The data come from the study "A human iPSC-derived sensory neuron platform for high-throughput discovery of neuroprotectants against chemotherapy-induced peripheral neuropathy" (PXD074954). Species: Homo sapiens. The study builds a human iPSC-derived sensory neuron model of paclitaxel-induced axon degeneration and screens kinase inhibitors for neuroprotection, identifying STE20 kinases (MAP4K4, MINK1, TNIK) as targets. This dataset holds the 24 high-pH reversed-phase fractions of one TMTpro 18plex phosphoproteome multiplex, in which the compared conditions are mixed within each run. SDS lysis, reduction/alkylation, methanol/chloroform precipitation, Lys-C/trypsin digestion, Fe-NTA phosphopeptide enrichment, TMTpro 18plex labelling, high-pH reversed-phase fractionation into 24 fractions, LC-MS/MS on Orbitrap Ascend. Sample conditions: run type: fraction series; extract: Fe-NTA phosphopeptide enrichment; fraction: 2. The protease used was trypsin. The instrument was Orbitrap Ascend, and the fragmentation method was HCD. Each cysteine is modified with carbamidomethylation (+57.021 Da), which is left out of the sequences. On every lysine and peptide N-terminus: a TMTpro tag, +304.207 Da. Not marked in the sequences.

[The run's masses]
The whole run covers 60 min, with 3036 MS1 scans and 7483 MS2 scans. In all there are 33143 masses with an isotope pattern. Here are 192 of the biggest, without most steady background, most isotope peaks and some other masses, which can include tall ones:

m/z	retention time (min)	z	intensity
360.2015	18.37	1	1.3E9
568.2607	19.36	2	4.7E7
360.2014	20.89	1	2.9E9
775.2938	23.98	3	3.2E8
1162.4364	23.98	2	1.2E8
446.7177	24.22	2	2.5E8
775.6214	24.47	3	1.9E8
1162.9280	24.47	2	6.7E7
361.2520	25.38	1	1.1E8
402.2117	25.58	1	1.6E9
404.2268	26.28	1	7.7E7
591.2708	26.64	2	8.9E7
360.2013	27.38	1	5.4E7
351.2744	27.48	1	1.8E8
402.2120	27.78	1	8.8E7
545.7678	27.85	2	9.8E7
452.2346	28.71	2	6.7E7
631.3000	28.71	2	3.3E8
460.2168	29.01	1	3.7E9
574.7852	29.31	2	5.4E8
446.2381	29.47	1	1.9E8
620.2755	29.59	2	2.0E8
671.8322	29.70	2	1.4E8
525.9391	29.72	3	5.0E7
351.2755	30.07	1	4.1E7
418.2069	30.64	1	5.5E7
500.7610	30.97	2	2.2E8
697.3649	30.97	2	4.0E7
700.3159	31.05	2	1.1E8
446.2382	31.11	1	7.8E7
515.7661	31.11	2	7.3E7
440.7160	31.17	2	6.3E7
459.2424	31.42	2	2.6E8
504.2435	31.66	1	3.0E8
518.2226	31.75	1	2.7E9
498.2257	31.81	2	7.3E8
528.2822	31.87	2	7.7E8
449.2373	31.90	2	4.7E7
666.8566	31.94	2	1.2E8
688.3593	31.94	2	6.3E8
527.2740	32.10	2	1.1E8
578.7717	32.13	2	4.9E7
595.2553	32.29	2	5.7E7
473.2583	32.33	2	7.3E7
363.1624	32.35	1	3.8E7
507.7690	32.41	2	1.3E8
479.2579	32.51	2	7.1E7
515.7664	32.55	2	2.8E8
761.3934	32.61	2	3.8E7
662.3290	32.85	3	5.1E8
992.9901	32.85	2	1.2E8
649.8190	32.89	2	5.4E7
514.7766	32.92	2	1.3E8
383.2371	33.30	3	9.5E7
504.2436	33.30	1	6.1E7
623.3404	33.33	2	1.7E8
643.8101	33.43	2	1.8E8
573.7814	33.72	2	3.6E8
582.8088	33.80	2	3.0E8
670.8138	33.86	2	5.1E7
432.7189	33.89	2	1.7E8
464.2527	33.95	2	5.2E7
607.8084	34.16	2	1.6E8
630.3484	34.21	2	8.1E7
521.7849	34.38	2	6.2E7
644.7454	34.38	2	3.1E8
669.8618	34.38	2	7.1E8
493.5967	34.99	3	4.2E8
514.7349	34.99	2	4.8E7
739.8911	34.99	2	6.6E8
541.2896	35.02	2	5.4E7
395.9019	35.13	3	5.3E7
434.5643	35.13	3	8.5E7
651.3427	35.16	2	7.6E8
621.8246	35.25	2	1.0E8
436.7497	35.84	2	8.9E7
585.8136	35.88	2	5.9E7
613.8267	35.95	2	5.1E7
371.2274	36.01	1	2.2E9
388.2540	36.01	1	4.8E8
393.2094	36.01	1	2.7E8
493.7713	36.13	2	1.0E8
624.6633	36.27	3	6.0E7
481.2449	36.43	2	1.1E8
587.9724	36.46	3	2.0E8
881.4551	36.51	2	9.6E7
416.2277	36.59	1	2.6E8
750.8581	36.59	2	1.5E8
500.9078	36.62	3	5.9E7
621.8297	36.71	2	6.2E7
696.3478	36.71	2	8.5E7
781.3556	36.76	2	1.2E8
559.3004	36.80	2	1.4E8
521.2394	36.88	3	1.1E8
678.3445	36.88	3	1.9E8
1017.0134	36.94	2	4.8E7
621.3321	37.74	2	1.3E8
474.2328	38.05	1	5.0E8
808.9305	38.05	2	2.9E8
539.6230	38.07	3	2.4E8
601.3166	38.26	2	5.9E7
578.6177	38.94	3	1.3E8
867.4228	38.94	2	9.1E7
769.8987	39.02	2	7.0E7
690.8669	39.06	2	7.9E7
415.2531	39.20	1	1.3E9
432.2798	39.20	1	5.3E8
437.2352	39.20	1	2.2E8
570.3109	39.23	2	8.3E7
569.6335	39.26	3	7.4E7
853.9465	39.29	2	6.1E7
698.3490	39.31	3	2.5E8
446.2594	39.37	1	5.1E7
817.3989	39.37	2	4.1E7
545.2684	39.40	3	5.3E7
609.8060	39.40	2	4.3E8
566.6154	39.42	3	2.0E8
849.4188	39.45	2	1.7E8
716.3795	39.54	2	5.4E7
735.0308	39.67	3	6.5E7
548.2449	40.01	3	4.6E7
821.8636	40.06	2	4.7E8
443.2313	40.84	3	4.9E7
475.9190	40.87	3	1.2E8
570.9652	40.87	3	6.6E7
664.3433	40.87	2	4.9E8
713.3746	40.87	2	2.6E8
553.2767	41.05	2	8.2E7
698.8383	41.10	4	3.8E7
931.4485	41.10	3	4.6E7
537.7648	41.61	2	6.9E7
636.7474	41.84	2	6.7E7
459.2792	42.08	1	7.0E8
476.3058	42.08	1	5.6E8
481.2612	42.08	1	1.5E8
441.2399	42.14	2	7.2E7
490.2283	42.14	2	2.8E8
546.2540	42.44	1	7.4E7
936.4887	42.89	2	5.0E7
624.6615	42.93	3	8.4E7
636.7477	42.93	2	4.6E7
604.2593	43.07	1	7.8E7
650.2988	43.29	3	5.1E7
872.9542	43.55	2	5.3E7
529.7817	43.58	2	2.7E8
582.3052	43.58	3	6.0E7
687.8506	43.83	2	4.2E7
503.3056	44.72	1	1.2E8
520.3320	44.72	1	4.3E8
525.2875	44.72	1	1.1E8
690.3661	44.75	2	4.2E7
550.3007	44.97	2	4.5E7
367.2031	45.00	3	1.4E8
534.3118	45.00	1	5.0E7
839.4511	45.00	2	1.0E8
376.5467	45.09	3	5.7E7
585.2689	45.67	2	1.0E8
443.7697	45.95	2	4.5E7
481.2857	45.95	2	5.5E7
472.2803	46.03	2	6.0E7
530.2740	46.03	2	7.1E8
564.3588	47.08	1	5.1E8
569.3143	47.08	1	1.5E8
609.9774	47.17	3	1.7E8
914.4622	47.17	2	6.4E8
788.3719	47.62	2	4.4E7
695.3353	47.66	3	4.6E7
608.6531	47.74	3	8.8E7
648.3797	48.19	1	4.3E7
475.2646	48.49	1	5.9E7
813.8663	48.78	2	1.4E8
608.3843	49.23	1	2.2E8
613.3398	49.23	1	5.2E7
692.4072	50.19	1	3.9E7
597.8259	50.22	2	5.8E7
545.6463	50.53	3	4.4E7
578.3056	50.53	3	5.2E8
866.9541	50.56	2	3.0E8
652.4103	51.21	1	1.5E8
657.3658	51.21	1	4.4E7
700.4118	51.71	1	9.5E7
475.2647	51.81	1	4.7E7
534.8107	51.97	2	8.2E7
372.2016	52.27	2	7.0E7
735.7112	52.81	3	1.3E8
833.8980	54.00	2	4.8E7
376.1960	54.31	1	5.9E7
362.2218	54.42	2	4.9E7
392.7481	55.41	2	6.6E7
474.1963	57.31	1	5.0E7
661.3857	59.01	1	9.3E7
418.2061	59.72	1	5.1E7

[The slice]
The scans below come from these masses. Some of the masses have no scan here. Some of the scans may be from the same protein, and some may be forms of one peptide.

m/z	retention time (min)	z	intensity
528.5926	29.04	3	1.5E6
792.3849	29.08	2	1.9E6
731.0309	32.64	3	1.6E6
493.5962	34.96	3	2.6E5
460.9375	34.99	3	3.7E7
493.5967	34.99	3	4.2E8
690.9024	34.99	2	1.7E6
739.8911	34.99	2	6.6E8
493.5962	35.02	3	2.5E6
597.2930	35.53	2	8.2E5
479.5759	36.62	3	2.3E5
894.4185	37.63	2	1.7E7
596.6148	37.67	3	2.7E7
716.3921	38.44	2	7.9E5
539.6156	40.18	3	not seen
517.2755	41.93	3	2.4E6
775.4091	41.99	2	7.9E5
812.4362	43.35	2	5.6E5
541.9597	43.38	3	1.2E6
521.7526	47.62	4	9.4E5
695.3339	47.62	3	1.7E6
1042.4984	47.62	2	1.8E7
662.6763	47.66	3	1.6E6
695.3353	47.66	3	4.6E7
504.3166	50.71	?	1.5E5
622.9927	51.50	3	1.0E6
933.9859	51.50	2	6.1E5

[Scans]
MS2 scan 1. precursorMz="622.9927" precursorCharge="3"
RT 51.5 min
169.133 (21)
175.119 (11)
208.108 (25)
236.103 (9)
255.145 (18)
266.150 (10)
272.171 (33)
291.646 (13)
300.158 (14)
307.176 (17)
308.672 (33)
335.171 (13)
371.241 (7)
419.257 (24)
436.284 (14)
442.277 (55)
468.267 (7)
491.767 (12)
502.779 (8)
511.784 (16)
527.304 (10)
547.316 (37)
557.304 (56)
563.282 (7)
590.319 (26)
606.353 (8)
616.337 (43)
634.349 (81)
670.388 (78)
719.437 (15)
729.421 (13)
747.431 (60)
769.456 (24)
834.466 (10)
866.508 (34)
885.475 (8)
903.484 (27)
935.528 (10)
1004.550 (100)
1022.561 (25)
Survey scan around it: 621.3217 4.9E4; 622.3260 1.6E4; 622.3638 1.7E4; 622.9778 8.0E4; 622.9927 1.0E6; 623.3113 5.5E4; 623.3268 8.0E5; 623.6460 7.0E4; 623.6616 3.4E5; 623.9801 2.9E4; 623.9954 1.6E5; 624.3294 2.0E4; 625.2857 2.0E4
Top candidate: NQSISS[Phospho]PVLDAVPR, firm, 99%
From: Serine/arginine repetitive matrix protein 2 (SRRM2, Q9UQ35)
Peak identities: 175.12 y1 | 272.17 y2 | 371.24 y3 | 442.28 y4 | 557.30 y5 | 670.39 y6 | 769.46 y7 | 866.51 y8 | 419.26 b1 | 547.32 b2 | 634.35 b3 | 747.43 b4 | 834.47 b5 | 255.15 y2-NH3 | 935.53 y9-H3PO4 | 468.27 y9-H3PO4++ | 1022.56 y10-H3PO4 | 511.78 y10-H3PO4++ | 616.34 b3-H2O | 729.42 b4-H2O | 903.48 b6-H3PO4 | 606.35 a3 | 719.44 a4

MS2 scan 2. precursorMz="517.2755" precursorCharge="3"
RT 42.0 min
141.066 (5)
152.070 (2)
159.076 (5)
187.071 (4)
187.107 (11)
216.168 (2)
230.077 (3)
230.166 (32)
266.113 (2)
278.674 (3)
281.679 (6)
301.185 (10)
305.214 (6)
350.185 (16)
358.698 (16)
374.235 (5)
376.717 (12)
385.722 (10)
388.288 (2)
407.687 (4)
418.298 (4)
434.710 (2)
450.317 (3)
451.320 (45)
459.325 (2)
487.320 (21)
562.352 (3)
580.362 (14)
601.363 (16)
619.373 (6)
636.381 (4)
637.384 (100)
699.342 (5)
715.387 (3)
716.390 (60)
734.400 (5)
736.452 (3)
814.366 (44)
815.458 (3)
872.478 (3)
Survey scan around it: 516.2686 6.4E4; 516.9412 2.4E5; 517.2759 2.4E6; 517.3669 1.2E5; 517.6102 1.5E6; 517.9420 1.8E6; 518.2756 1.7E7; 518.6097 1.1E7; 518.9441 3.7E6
Top candidate: S[Phospho]LNDVGEK, firm, 99%
From: Isoform 2 of E3 ubiquitin-protein ligase MARCHF8 (MARCHF8, Q5T0T0-2)
Peak identities: 451.32 y1 | 580.36 y2 | 637.38 y3 | 736.45 y4 | 699.34 b3 | 814.37 b4 | 562.35 y2-H2O | 281.68 y2-H2O++ | 619.37 y3-H2O | 487.32 b2-H3PO4 | 601.36 b3-H3PO4 | 716.39 b4-H3PO4 | 815.46 b5-H3PO4 | 872.48 b6-H3PO4 | 159.08 GE-CO internal | 187.07 GE internal | 230.08 ND internal | 305.21 cleaved tag

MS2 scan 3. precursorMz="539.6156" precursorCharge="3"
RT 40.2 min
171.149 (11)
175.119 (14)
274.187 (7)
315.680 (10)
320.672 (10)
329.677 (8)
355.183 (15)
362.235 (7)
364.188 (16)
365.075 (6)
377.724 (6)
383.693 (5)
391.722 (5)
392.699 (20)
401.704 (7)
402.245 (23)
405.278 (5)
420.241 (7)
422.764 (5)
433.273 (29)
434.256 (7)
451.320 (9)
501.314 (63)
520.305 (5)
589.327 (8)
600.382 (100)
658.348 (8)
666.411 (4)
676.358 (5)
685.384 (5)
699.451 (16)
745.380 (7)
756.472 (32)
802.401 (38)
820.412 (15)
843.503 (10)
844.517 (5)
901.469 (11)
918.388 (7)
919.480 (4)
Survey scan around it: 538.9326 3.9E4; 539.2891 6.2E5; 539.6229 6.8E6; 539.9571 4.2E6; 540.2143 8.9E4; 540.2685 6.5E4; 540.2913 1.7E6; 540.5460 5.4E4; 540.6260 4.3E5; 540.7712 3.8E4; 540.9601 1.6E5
Top candidate: GASS[Phospho]SSGVVVQVR, tentative, 55%; or GASSS[Phospho]SGVVVQVR, speculative, 35%
The site of the modification is ambiguous.
From: Protein stum homolog (STUM, Q69YW2)
Peak identities for the first candidate: 175.12 y1 | 274.19 y2 | 402.25 y3 | 501.31 y4 | 600.38 y5 | 699.45 y6 | 756.47 y7 | 843.50 y8 | 362.24 b1 | 433.27 b2 | 520.31 b3 | 918.39 b7 | 589.33 b4-H3PO4 | 676.36 b5-H3PO4 | 820.41 b7-H3PO4 | 919.48 b8-H3PO4 | 405.28 a2

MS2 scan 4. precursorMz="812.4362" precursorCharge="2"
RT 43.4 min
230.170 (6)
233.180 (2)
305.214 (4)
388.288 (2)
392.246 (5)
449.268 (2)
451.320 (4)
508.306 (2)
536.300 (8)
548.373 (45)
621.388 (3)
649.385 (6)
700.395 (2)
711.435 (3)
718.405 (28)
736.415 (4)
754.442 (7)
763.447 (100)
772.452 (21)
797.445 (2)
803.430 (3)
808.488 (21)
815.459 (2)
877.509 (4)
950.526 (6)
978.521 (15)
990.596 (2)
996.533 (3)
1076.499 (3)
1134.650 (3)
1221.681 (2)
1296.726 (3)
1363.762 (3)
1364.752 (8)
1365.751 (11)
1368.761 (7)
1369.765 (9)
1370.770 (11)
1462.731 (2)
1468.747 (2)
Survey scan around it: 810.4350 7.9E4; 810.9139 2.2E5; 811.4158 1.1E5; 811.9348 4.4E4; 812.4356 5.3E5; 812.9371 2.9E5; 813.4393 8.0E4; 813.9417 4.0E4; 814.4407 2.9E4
Top candidate: SGSIS[Phospho]PYPK, firm, 99%
From: Serine/arginine repetitive matrix protein 2 (SRRM2, Q9UQ35)
Peak identities: 451.32 y1 | 548.37 y2 | 711.44 y3 | 808.49 y4 | 392.25 b1 | 449.27 b2 | 536.30 b3 | 649.39 b4 | 1076.50 b7 | 877.51 y5-H3PO4 | 990.60 y6-H3PO4 | 1134.65 y8-H3PO4 | 718.41 b5-H3PO4 | 815.46 b6-H3PO4 | 978.52 b7-H3PO4 | 508.31 a3 | 621.39 a4 | 763.45 parent-H3PO4++ | 803.43 parent-H2O++ | 305.21 cleaved tag

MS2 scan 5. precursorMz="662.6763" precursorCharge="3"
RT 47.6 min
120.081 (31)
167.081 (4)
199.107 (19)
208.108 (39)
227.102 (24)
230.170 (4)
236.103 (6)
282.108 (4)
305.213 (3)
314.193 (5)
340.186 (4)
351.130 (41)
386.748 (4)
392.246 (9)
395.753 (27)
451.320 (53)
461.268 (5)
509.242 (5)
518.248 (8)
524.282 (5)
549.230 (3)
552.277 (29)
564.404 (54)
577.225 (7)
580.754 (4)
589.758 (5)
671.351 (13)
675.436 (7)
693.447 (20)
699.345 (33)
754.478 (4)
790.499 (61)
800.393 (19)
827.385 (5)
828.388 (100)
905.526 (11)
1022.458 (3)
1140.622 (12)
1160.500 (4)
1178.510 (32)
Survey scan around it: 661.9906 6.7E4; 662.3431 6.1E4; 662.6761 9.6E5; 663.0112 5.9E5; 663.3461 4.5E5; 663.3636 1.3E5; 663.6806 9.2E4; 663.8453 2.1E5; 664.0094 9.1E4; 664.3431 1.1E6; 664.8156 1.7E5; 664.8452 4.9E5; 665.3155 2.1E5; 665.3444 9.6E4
Top candidate: SCFESS[Dehydrated]PDPELK, tentative, 50%; or SCFES[Dehydrated]SPDPELK, tentative, 40%
The site of the modification is ambiguous.
From: Serine/arginine repetitive matrix protein 2 (SRRM2, Q9UQ35)
Peak identities for the first candidate: 451.32 y1 | 564.40 y2 | 693.45 y3 | 790.50 y4 | 395.75 y4++ | 905.53 y5 | 392.25 b1 | 552.28 b2 | 699.35 b3 | 828.39 b4 | 675.44 y3-H2O | 386.75 y4-H2O++ | 1140.62 y8-H2O | 1178.51 b8-H2O | 524.28 a2 | 671.35 a3 | 800.39 a4 | 167.08 S[Dehydrated]P internal | 199.11 PE-CO internal | 227.10 PE internal | 282.11 S[Dehydrated]PD internal | 340.19 PEL internal | 120.08 imm. F | 305.21 cleaved tag

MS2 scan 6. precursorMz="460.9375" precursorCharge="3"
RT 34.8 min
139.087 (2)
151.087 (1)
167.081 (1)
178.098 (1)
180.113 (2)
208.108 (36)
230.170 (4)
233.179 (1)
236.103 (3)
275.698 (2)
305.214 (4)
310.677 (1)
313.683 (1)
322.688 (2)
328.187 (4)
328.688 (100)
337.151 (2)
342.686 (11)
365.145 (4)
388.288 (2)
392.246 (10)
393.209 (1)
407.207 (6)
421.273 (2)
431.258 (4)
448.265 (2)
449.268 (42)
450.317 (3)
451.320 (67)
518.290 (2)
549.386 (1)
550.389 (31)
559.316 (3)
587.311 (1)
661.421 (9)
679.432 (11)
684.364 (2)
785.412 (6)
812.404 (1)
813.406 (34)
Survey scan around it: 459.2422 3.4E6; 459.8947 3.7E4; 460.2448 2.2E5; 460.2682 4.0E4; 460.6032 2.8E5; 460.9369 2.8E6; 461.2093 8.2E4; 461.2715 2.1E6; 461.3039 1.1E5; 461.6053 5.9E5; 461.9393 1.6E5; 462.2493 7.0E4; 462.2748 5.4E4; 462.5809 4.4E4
Top candidate: SGS[Dehydrated]SPEVK, tentative, 55%; or SGSS[Dehydrated]PEVK, speculative, 35%
The site of the modification is ambiguous.
From: Serine/arginine repetitive matrix protein 2 (SRRM2, Q9UQ35)
Peak identities for the first candidate: 451.32 y1 | 550.39 y2 | 275.70 y2++ | 679.43 y3 | 392.25 b1 | 449.27 b2 | 518.29 b3 | 661.42 y3-H2O | 431.26 b2-H2O | 587.31 b4-H2O | 684.36 b5-H2O | 813.41 b6-H2O | 421.27 a2 | 305.21 cleaved tag

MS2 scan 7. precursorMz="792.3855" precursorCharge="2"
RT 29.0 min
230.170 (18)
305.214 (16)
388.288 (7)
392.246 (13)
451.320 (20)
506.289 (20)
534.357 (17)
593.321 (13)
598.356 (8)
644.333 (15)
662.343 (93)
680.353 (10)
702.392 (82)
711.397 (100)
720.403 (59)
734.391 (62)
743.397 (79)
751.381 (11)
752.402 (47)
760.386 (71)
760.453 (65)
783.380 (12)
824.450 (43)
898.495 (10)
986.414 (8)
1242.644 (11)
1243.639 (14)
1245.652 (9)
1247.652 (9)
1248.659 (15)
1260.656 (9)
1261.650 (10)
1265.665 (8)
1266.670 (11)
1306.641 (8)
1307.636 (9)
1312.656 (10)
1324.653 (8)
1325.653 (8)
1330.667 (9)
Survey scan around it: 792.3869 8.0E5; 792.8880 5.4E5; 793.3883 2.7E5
Top candidate: SNSS[Phospho]PEM[Oxidation]K, firm, 99%
From: Serine/arginine repetitive matrix protein 2 (SRRM2, Q9UQ35)
Peak identities: 451.32 y1 | 598.36 y2 | 824.45 y4 | 392.25 b1 | 506.29 b2 | 593.32 b3 | 986.41 b6 | 534.36 y2-CH4SO | 760.45 y4-CH4SO | 662.34 b4-H3PO4 | 743.40 parent-H3PO4++ | 760.39 parent-CH4SO++ | 783.38 parent-H2O++ | 305.21 cleaved tag

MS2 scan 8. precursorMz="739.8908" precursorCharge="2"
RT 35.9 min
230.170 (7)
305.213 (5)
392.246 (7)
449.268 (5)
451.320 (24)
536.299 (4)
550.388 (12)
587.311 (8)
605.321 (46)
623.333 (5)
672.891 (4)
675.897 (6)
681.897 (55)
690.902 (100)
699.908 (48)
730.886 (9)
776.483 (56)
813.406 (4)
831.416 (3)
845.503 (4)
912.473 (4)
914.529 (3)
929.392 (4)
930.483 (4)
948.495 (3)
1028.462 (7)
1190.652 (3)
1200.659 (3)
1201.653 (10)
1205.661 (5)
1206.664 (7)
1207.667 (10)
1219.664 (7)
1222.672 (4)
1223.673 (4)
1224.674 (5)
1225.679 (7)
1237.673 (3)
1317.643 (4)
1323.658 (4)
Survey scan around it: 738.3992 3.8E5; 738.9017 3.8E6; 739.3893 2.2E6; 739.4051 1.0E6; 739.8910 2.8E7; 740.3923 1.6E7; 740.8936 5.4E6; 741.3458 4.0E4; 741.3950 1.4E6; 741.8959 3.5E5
Top candidate: SGSS[Phospho]PEVK, firm, 99%
From: Serine/arginine repetitive matrix protein 2 (SRRM2, Q9UQ35)
Peak identities: 451.32 y1 | 550.39 y2 | 776.48 y4 | 392.25 b1 | 449.27 b2 | 536.30 b3 | 929.39 b6 | 1028.46 b7 | 845.50 y5-H3PO4 | 605.32 b4-H3PO4 | 831.42 b6-H3PO4 | 930.48 b7-H3PO4 | 690.90 parent-H3PO4++ | 730.89 parent-H2O++ | 305.21 cleaved tag

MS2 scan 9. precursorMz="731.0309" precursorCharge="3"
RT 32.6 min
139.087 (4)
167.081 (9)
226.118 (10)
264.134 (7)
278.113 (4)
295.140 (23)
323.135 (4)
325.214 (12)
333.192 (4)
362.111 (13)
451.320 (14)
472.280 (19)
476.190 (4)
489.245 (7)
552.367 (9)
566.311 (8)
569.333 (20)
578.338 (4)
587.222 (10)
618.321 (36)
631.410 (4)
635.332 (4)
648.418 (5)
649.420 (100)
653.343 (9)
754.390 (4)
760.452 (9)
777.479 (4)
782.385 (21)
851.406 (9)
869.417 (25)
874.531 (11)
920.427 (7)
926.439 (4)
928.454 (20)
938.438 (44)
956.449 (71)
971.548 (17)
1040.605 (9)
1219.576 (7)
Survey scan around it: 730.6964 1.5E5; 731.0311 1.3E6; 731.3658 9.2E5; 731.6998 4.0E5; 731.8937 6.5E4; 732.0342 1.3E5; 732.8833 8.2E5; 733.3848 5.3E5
Top candidate: SSSSESSPPS[Phospho]PQPTK, firm, 99%
From: Serine/arginine repetitive matrix protein 2 (SRRM2, Q9UQ35)
Peak identities: 451.32 y1 | 552.37 y2 | 649.42 y3 | 325.21 y3++ | 777.48 y4 | 874.53 y5 | 618.32 y8++ | 566.31 b3 | 653.34 b4 | 782.39 b5 | 869.42 b6 | 956.45 b7 | 631.41 y3-H2O | 760.45 y4-NH3 | 472.28 y6-H3PO4++ | 1040.61 y7-H3PO4 | 569.33 y8-H3PO4++ | 635.33 b4-H2O | 851.41 b6-H2O | 938.44 b7-H2O | 1219.58 b10-H3PO4 | 754.39 a5 | 928.45 a7 | 226.12 PQ internal | 362.11 PPS[Phospho] internal | 587.22 PPS[Phospho]PQ internal

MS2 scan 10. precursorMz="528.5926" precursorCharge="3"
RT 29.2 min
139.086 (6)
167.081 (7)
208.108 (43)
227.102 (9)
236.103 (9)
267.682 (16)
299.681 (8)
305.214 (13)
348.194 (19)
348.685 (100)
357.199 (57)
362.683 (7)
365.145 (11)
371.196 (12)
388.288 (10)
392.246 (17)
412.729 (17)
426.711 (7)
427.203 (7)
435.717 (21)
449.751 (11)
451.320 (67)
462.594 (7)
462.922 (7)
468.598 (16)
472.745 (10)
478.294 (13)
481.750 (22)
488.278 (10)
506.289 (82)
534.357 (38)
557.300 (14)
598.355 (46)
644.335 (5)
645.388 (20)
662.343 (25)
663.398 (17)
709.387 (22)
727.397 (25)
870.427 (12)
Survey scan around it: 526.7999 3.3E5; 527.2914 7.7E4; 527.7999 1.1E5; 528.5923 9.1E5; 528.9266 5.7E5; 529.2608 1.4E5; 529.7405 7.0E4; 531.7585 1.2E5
Same neutral mass as scan 7, in a different charge state and at about the same time. The peaks in common include that scan's b1, b2, y1 and y2.
Top candidate: SNSS[Phospho]PEM[Oxidation]K, fair, 80%; or SNS[Phospho]SPEM[Oxidation]K, speculative, 20%
The site of the modification is ambiguous.
From: Serine/arginine repetitive matrix protein 2 (SRRM2, Q9UQ35)
Peak identities for the first candidate: 451.32 y1 | 598.36 y2 | 299.68 y2++ | 727.40 y3 | 412.73 y4++ | 392.25 b1 | 506.29 b2 | 534.36 y2-CH4SO | 267.68 y2-CH4SO++ | 663.40 y3-CH4SO | 709.39 y3-H2O | 488.28 b2-H2O | 662.34 b4-H3PO4 | 478.29 a2 | 305.21 cleaved tag

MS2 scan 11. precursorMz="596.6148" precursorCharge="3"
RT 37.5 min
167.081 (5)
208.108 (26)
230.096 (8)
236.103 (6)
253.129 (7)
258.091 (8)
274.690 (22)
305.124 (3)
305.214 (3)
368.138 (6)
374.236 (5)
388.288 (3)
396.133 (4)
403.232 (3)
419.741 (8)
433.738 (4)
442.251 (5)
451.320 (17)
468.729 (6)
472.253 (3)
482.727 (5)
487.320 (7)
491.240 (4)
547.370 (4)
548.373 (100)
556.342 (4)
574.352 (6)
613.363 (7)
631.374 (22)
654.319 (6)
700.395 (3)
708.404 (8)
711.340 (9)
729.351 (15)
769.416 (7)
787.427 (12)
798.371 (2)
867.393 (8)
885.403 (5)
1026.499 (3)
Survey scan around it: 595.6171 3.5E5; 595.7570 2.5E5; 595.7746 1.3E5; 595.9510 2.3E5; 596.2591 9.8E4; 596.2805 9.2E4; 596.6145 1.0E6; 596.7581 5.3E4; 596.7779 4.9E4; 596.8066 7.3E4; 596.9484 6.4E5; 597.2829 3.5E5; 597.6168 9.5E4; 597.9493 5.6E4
Top candidate: S[Phospho]LSGSS[Phospho]PCPK, fair, 70%; or S[Phospho]LSGS[Phospho]SPCPK, speculative, 25%
The site of the modification is ambiguous.
From: Serine/arginine repetitive matrix protein 2 (SRRM2, Q9UQ35)
Peak identities for the first candidate: 451.32 y1 | 548.37 y2 | 274.69 y2++ | 708.40 y3 | 403.23 y4++ | 729.35 b4 | 487.32 b2-H3PO4 | 574.35 b3-H3PO4 | 654.32 b3-H2O | 631.37 b4-H3PO4 | 711.34 b4-H2O | 798.37 b5-H2O | 885.40 b6-H3PO4 | 230.10 PC-CO internal | 258.09 PC internal | 305.21 cleaved tag

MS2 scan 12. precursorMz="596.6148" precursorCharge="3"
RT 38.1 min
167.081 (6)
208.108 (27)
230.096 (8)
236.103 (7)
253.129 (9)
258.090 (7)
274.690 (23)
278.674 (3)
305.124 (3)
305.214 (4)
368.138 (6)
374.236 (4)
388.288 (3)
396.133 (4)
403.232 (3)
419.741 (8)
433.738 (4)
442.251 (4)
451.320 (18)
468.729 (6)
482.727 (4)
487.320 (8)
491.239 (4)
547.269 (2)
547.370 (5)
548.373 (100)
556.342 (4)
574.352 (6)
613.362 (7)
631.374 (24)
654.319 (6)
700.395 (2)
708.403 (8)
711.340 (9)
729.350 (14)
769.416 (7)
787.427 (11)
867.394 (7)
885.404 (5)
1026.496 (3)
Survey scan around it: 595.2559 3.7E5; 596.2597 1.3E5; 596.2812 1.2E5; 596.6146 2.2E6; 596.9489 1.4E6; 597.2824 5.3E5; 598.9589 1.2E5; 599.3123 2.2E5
Top candidate: S[Phospho]LSGSS[Phospho]PCPK, good, 85%; or S[Phospho]LSGS[Phospho]SPCPK, speculative, 15%
The site of the modification is ambiguous.
From: Serine/arginine repetitive matrix protein 2 (SRRM2, Q9UQ35)
Peak identities for the first candidate: 451.32 y1 | 548.37 y2 | 274.69 y2++ | 708.40 y3 | 403.23 y4++ | 729.35 b4 | 487.32 b2-H3PO4 | 574.35 b3-H3PO4 | 654.32 b3-H2O | 631.37 b4-H3PO4 | 711.34 b4-H2O | 885.40 b6-H3PO4 | 230.10 PC-CO internal | 258.09 PC internal | 305.21 cleaved tag

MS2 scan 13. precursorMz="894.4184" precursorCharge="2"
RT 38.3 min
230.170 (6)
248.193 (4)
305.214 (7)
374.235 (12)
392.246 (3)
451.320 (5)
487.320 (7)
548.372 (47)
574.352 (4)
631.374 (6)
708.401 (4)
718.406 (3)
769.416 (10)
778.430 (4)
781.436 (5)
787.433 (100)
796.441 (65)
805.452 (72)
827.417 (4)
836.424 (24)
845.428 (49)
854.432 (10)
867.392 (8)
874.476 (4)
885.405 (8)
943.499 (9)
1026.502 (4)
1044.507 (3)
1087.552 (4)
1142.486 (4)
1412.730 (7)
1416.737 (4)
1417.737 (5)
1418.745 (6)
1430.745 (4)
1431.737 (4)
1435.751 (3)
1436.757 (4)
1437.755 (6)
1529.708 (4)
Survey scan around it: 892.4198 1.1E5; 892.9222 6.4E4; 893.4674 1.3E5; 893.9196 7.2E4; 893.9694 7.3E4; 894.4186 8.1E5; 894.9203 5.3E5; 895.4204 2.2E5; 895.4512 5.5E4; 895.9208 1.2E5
Same neutral mass as scan 12, in a different charge state and at about the same time. A modification may sit on another residue here, which would move the fragments between the two sites. The peaks in common include scan 12's y1, y2 and y3.
Top candidate: SLS[Phospho]GSS[Phospho]PCPK, fair, 65%; or S[Phospho]LSGSS[Phospho]PCPK, speculative, 25%
The site of the modification is ambiguous.
From: Serine/arginine repetitive matrix protein 2 (SRRM2, Q9UQ35)
Peak identities for the first candidate: 451.32 y1 | 548.37 y2 | 708.40 y3 | 805.45 y4 | 392.25 b1 | 874.48 y5-H3PO4 | 487.32 b2-H2O | 574.35 b3-H3PO4 | 631.37 b4-H3PO4 | 718.41 b5-H3PO4 | 1142.49 b8-H3PO4 | 845.43 parent-H3PO4++ | 885.41 parent-H2O++ | 305.21 cleaved tag

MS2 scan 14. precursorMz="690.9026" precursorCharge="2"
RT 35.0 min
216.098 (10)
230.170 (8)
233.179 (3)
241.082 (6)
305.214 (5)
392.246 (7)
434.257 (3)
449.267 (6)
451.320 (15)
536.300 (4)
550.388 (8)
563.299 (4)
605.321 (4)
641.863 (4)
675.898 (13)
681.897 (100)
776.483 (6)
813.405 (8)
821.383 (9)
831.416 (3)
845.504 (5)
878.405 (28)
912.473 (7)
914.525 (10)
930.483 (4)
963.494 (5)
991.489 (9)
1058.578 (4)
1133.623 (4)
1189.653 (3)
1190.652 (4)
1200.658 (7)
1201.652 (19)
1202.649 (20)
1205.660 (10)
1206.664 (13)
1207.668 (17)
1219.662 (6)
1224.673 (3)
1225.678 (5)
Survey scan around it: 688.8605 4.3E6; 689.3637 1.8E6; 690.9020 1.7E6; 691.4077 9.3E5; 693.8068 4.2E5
Compared with scan 8, the neutral mass is about 97.98 Da lighter. Recurring here: that scan's b1, b2, b3, y1, y2 and y4. Shifted by that mass: that scan's b6 to 831.42, b7 to 930.48.
Top candidate: SGSS[Dehydrated]PEVK, good, 90%
From: Serine/arginine repetitive matrix protein 2 (SRRM2, Q9UQ35)
Peak identities: 451.32 y1 | 550.39 y2 | 776.48 y4 | 845.50 y5 | 392.25 b1 | 449.27 b2 | 536.30 b3 | 605.32 b4 | 831.42 b6 | 930.48 b7 | 914.53 y6-H2O | 813.41 b6-H2O | 912.47 b7-H2O | 681.90 parent-H2O++ | 305.21 cleaved tag

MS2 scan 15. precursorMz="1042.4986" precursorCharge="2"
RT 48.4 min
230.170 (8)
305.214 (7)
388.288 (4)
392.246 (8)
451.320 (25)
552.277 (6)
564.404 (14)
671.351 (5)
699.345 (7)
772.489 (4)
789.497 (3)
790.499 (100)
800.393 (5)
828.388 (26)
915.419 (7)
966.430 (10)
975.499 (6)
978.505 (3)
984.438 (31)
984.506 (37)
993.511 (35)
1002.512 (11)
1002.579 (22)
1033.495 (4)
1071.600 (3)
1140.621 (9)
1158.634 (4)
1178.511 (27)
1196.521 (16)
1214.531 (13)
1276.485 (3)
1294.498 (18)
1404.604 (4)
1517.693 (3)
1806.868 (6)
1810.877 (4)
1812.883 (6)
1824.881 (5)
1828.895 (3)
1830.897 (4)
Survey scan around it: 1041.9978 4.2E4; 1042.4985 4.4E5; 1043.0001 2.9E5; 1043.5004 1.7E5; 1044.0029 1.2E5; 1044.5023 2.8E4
Top candidate: SCFESS[Phospho]PDPELK, firm, 99%
From: Serine/arginine repetitive matrix protein 2 (SRRM2, Q9UQ35)
Peak identities: 451.32 y1 | 564.40 y2 | 790.50 y4 | 1002.58 y6 | 392.25 b1 | 552.28 b2 | 699.35 b3 | 828.39 b4 | 915.42 b5 | 1294.50 b8 | 772.49 y4-H2O | 1071.60 y7-H3PO4 | 1158.63 y8-H3PO4 | 984.44 b6-H3PO4 | 1196.52 b8-H3PO4 | 1276.49 b8-H2O | 671.35 a3 | 800.39 a4 | 993.51 parent-H3PO4++ | 1033.50 parent-H2O++ | 305.21 cleaved tag

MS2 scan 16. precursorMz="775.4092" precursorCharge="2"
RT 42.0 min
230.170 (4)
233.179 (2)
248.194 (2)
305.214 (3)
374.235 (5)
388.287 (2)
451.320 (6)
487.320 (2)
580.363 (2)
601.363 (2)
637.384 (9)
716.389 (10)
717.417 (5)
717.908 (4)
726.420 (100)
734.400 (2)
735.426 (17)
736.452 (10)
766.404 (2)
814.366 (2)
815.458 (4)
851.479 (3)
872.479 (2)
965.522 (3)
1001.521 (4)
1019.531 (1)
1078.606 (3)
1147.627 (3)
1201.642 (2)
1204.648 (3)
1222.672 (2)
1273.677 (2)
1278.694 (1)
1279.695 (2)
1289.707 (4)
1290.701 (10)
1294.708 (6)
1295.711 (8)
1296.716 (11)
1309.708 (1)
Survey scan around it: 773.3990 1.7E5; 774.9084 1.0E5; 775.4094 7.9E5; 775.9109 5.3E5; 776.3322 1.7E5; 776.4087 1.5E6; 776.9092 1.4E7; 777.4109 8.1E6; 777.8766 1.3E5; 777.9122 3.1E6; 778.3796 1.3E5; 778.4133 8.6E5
The same neutral mass as scan 2, in a different charge state and at about the same time. Shared peaks include scan 2's b4, y1, y2, y3 and y4.
Top candidate: S[Phospho]LNDVGEK, firm, 99%
From: Isoform 2 of E3 ubiquitin-protein ligase MARCHF8 (MARCHF8, Q5T0T0-2)
Peak identities: 451.32 y1 | 580.36 y2 | 637.38 y3 | 736.45 y4 | 851.48 y5 | 965.52 y6 | 1078.61 y7 | 814.37 b4 | 487.32 b2-H3PO4 | 601.36 b3-H3PO4 | 716.39 b4-H3PO4 | 815.46 b5-H3PO4 | 872.48 b6-H3PO4 | 1001.52 b7-H3PO4 | 726.42 parent-H3PO4++ | 766.40 parent-H2O++ | 305.21 cleaved tag

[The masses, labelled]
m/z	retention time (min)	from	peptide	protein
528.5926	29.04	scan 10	SNSS[Phospho]PEM[Oxidation]K (site uncertain)	SRRM2
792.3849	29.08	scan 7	SNSS[Phospho]PEM[Oxidation]K	SRRM2
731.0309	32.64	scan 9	SSSSESSPPS[Phospho]PQPTK	SRRM2
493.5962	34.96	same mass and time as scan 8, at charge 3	SGSS[Phospho]PEVK	SRRM2
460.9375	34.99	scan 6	SGS[Dehydrated]SPEVK (site uncertain)	SRRM2
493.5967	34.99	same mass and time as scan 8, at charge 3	SGSS[Phospho]PEVK	SRRM2
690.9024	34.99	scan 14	SGSS[Dehydrated]PEVK	SRRM2
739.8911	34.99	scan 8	SGSS[Phospho]PEVK	SRRM2
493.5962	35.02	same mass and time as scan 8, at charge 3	SGSS[Phospho]PEVK	SRRM2
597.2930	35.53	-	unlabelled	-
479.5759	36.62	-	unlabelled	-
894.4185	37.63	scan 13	SLS[Phospho]GSS[Phospho]PCPK (site uncertain)	SRRM2
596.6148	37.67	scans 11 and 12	S[Phospho]LSGSS[Phospho]PCPK (site uncertain)	SRRM2
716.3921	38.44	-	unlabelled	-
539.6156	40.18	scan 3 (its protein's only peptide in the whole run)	GASS[Phospho]SSGVVVQVR (site uncertain)	STUM (rests on one peptide)
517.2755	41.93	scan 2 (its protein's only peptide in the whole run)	S[Phospho]LNDVGEK	MARCHF8 (rests on one peptide)
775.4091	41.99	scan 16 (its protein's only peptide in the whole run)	S[Phospho]LNDVGEK	MARCHF8 (rests on one peptide)
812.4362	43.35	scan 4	SGSIS[Phospho]PYPK	SRRM2
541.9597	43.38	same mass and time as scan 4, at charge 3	SGSIS[Phospho]PYPK	SRRM2
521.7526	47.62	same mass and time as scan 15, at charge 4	SCFESS[Phospho]PDPELK	SRRM2
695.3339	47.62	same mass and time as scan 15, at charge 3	SCFESS[Phospho]PDPELK	SRRM2
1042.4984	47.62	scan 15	SCFESS[Phospho]PDPELK	SRRM2
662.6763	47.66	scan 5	SCFESS[Dehydrated]PDPELK (site uncertain)	SRRM2
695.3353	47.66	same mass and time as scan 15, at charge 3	SCFESS[Phospho]PDPELK	SRRM2
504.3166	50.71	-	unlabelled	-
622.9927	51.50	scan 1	NQSISS[Phospho]PVLDAVPR	SRRM2
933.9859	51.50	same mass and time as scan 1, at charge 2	NQSISS[Phospho]PVLDAVPR	SRRM2

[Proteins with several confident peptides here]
- Scans 1, 4, 5, 6, 7, 8, 9, 10, 11, 12, 13, 14 and 15: 7 peptides of Serine/arginine repetitive matrix protein 2 (SRRM2, Q9UQ35). These scans cover residues 415-429, 743-750, 778-787, 871-882, 990-998, 1399-1412 and 1598-1605 of its 2752 residues.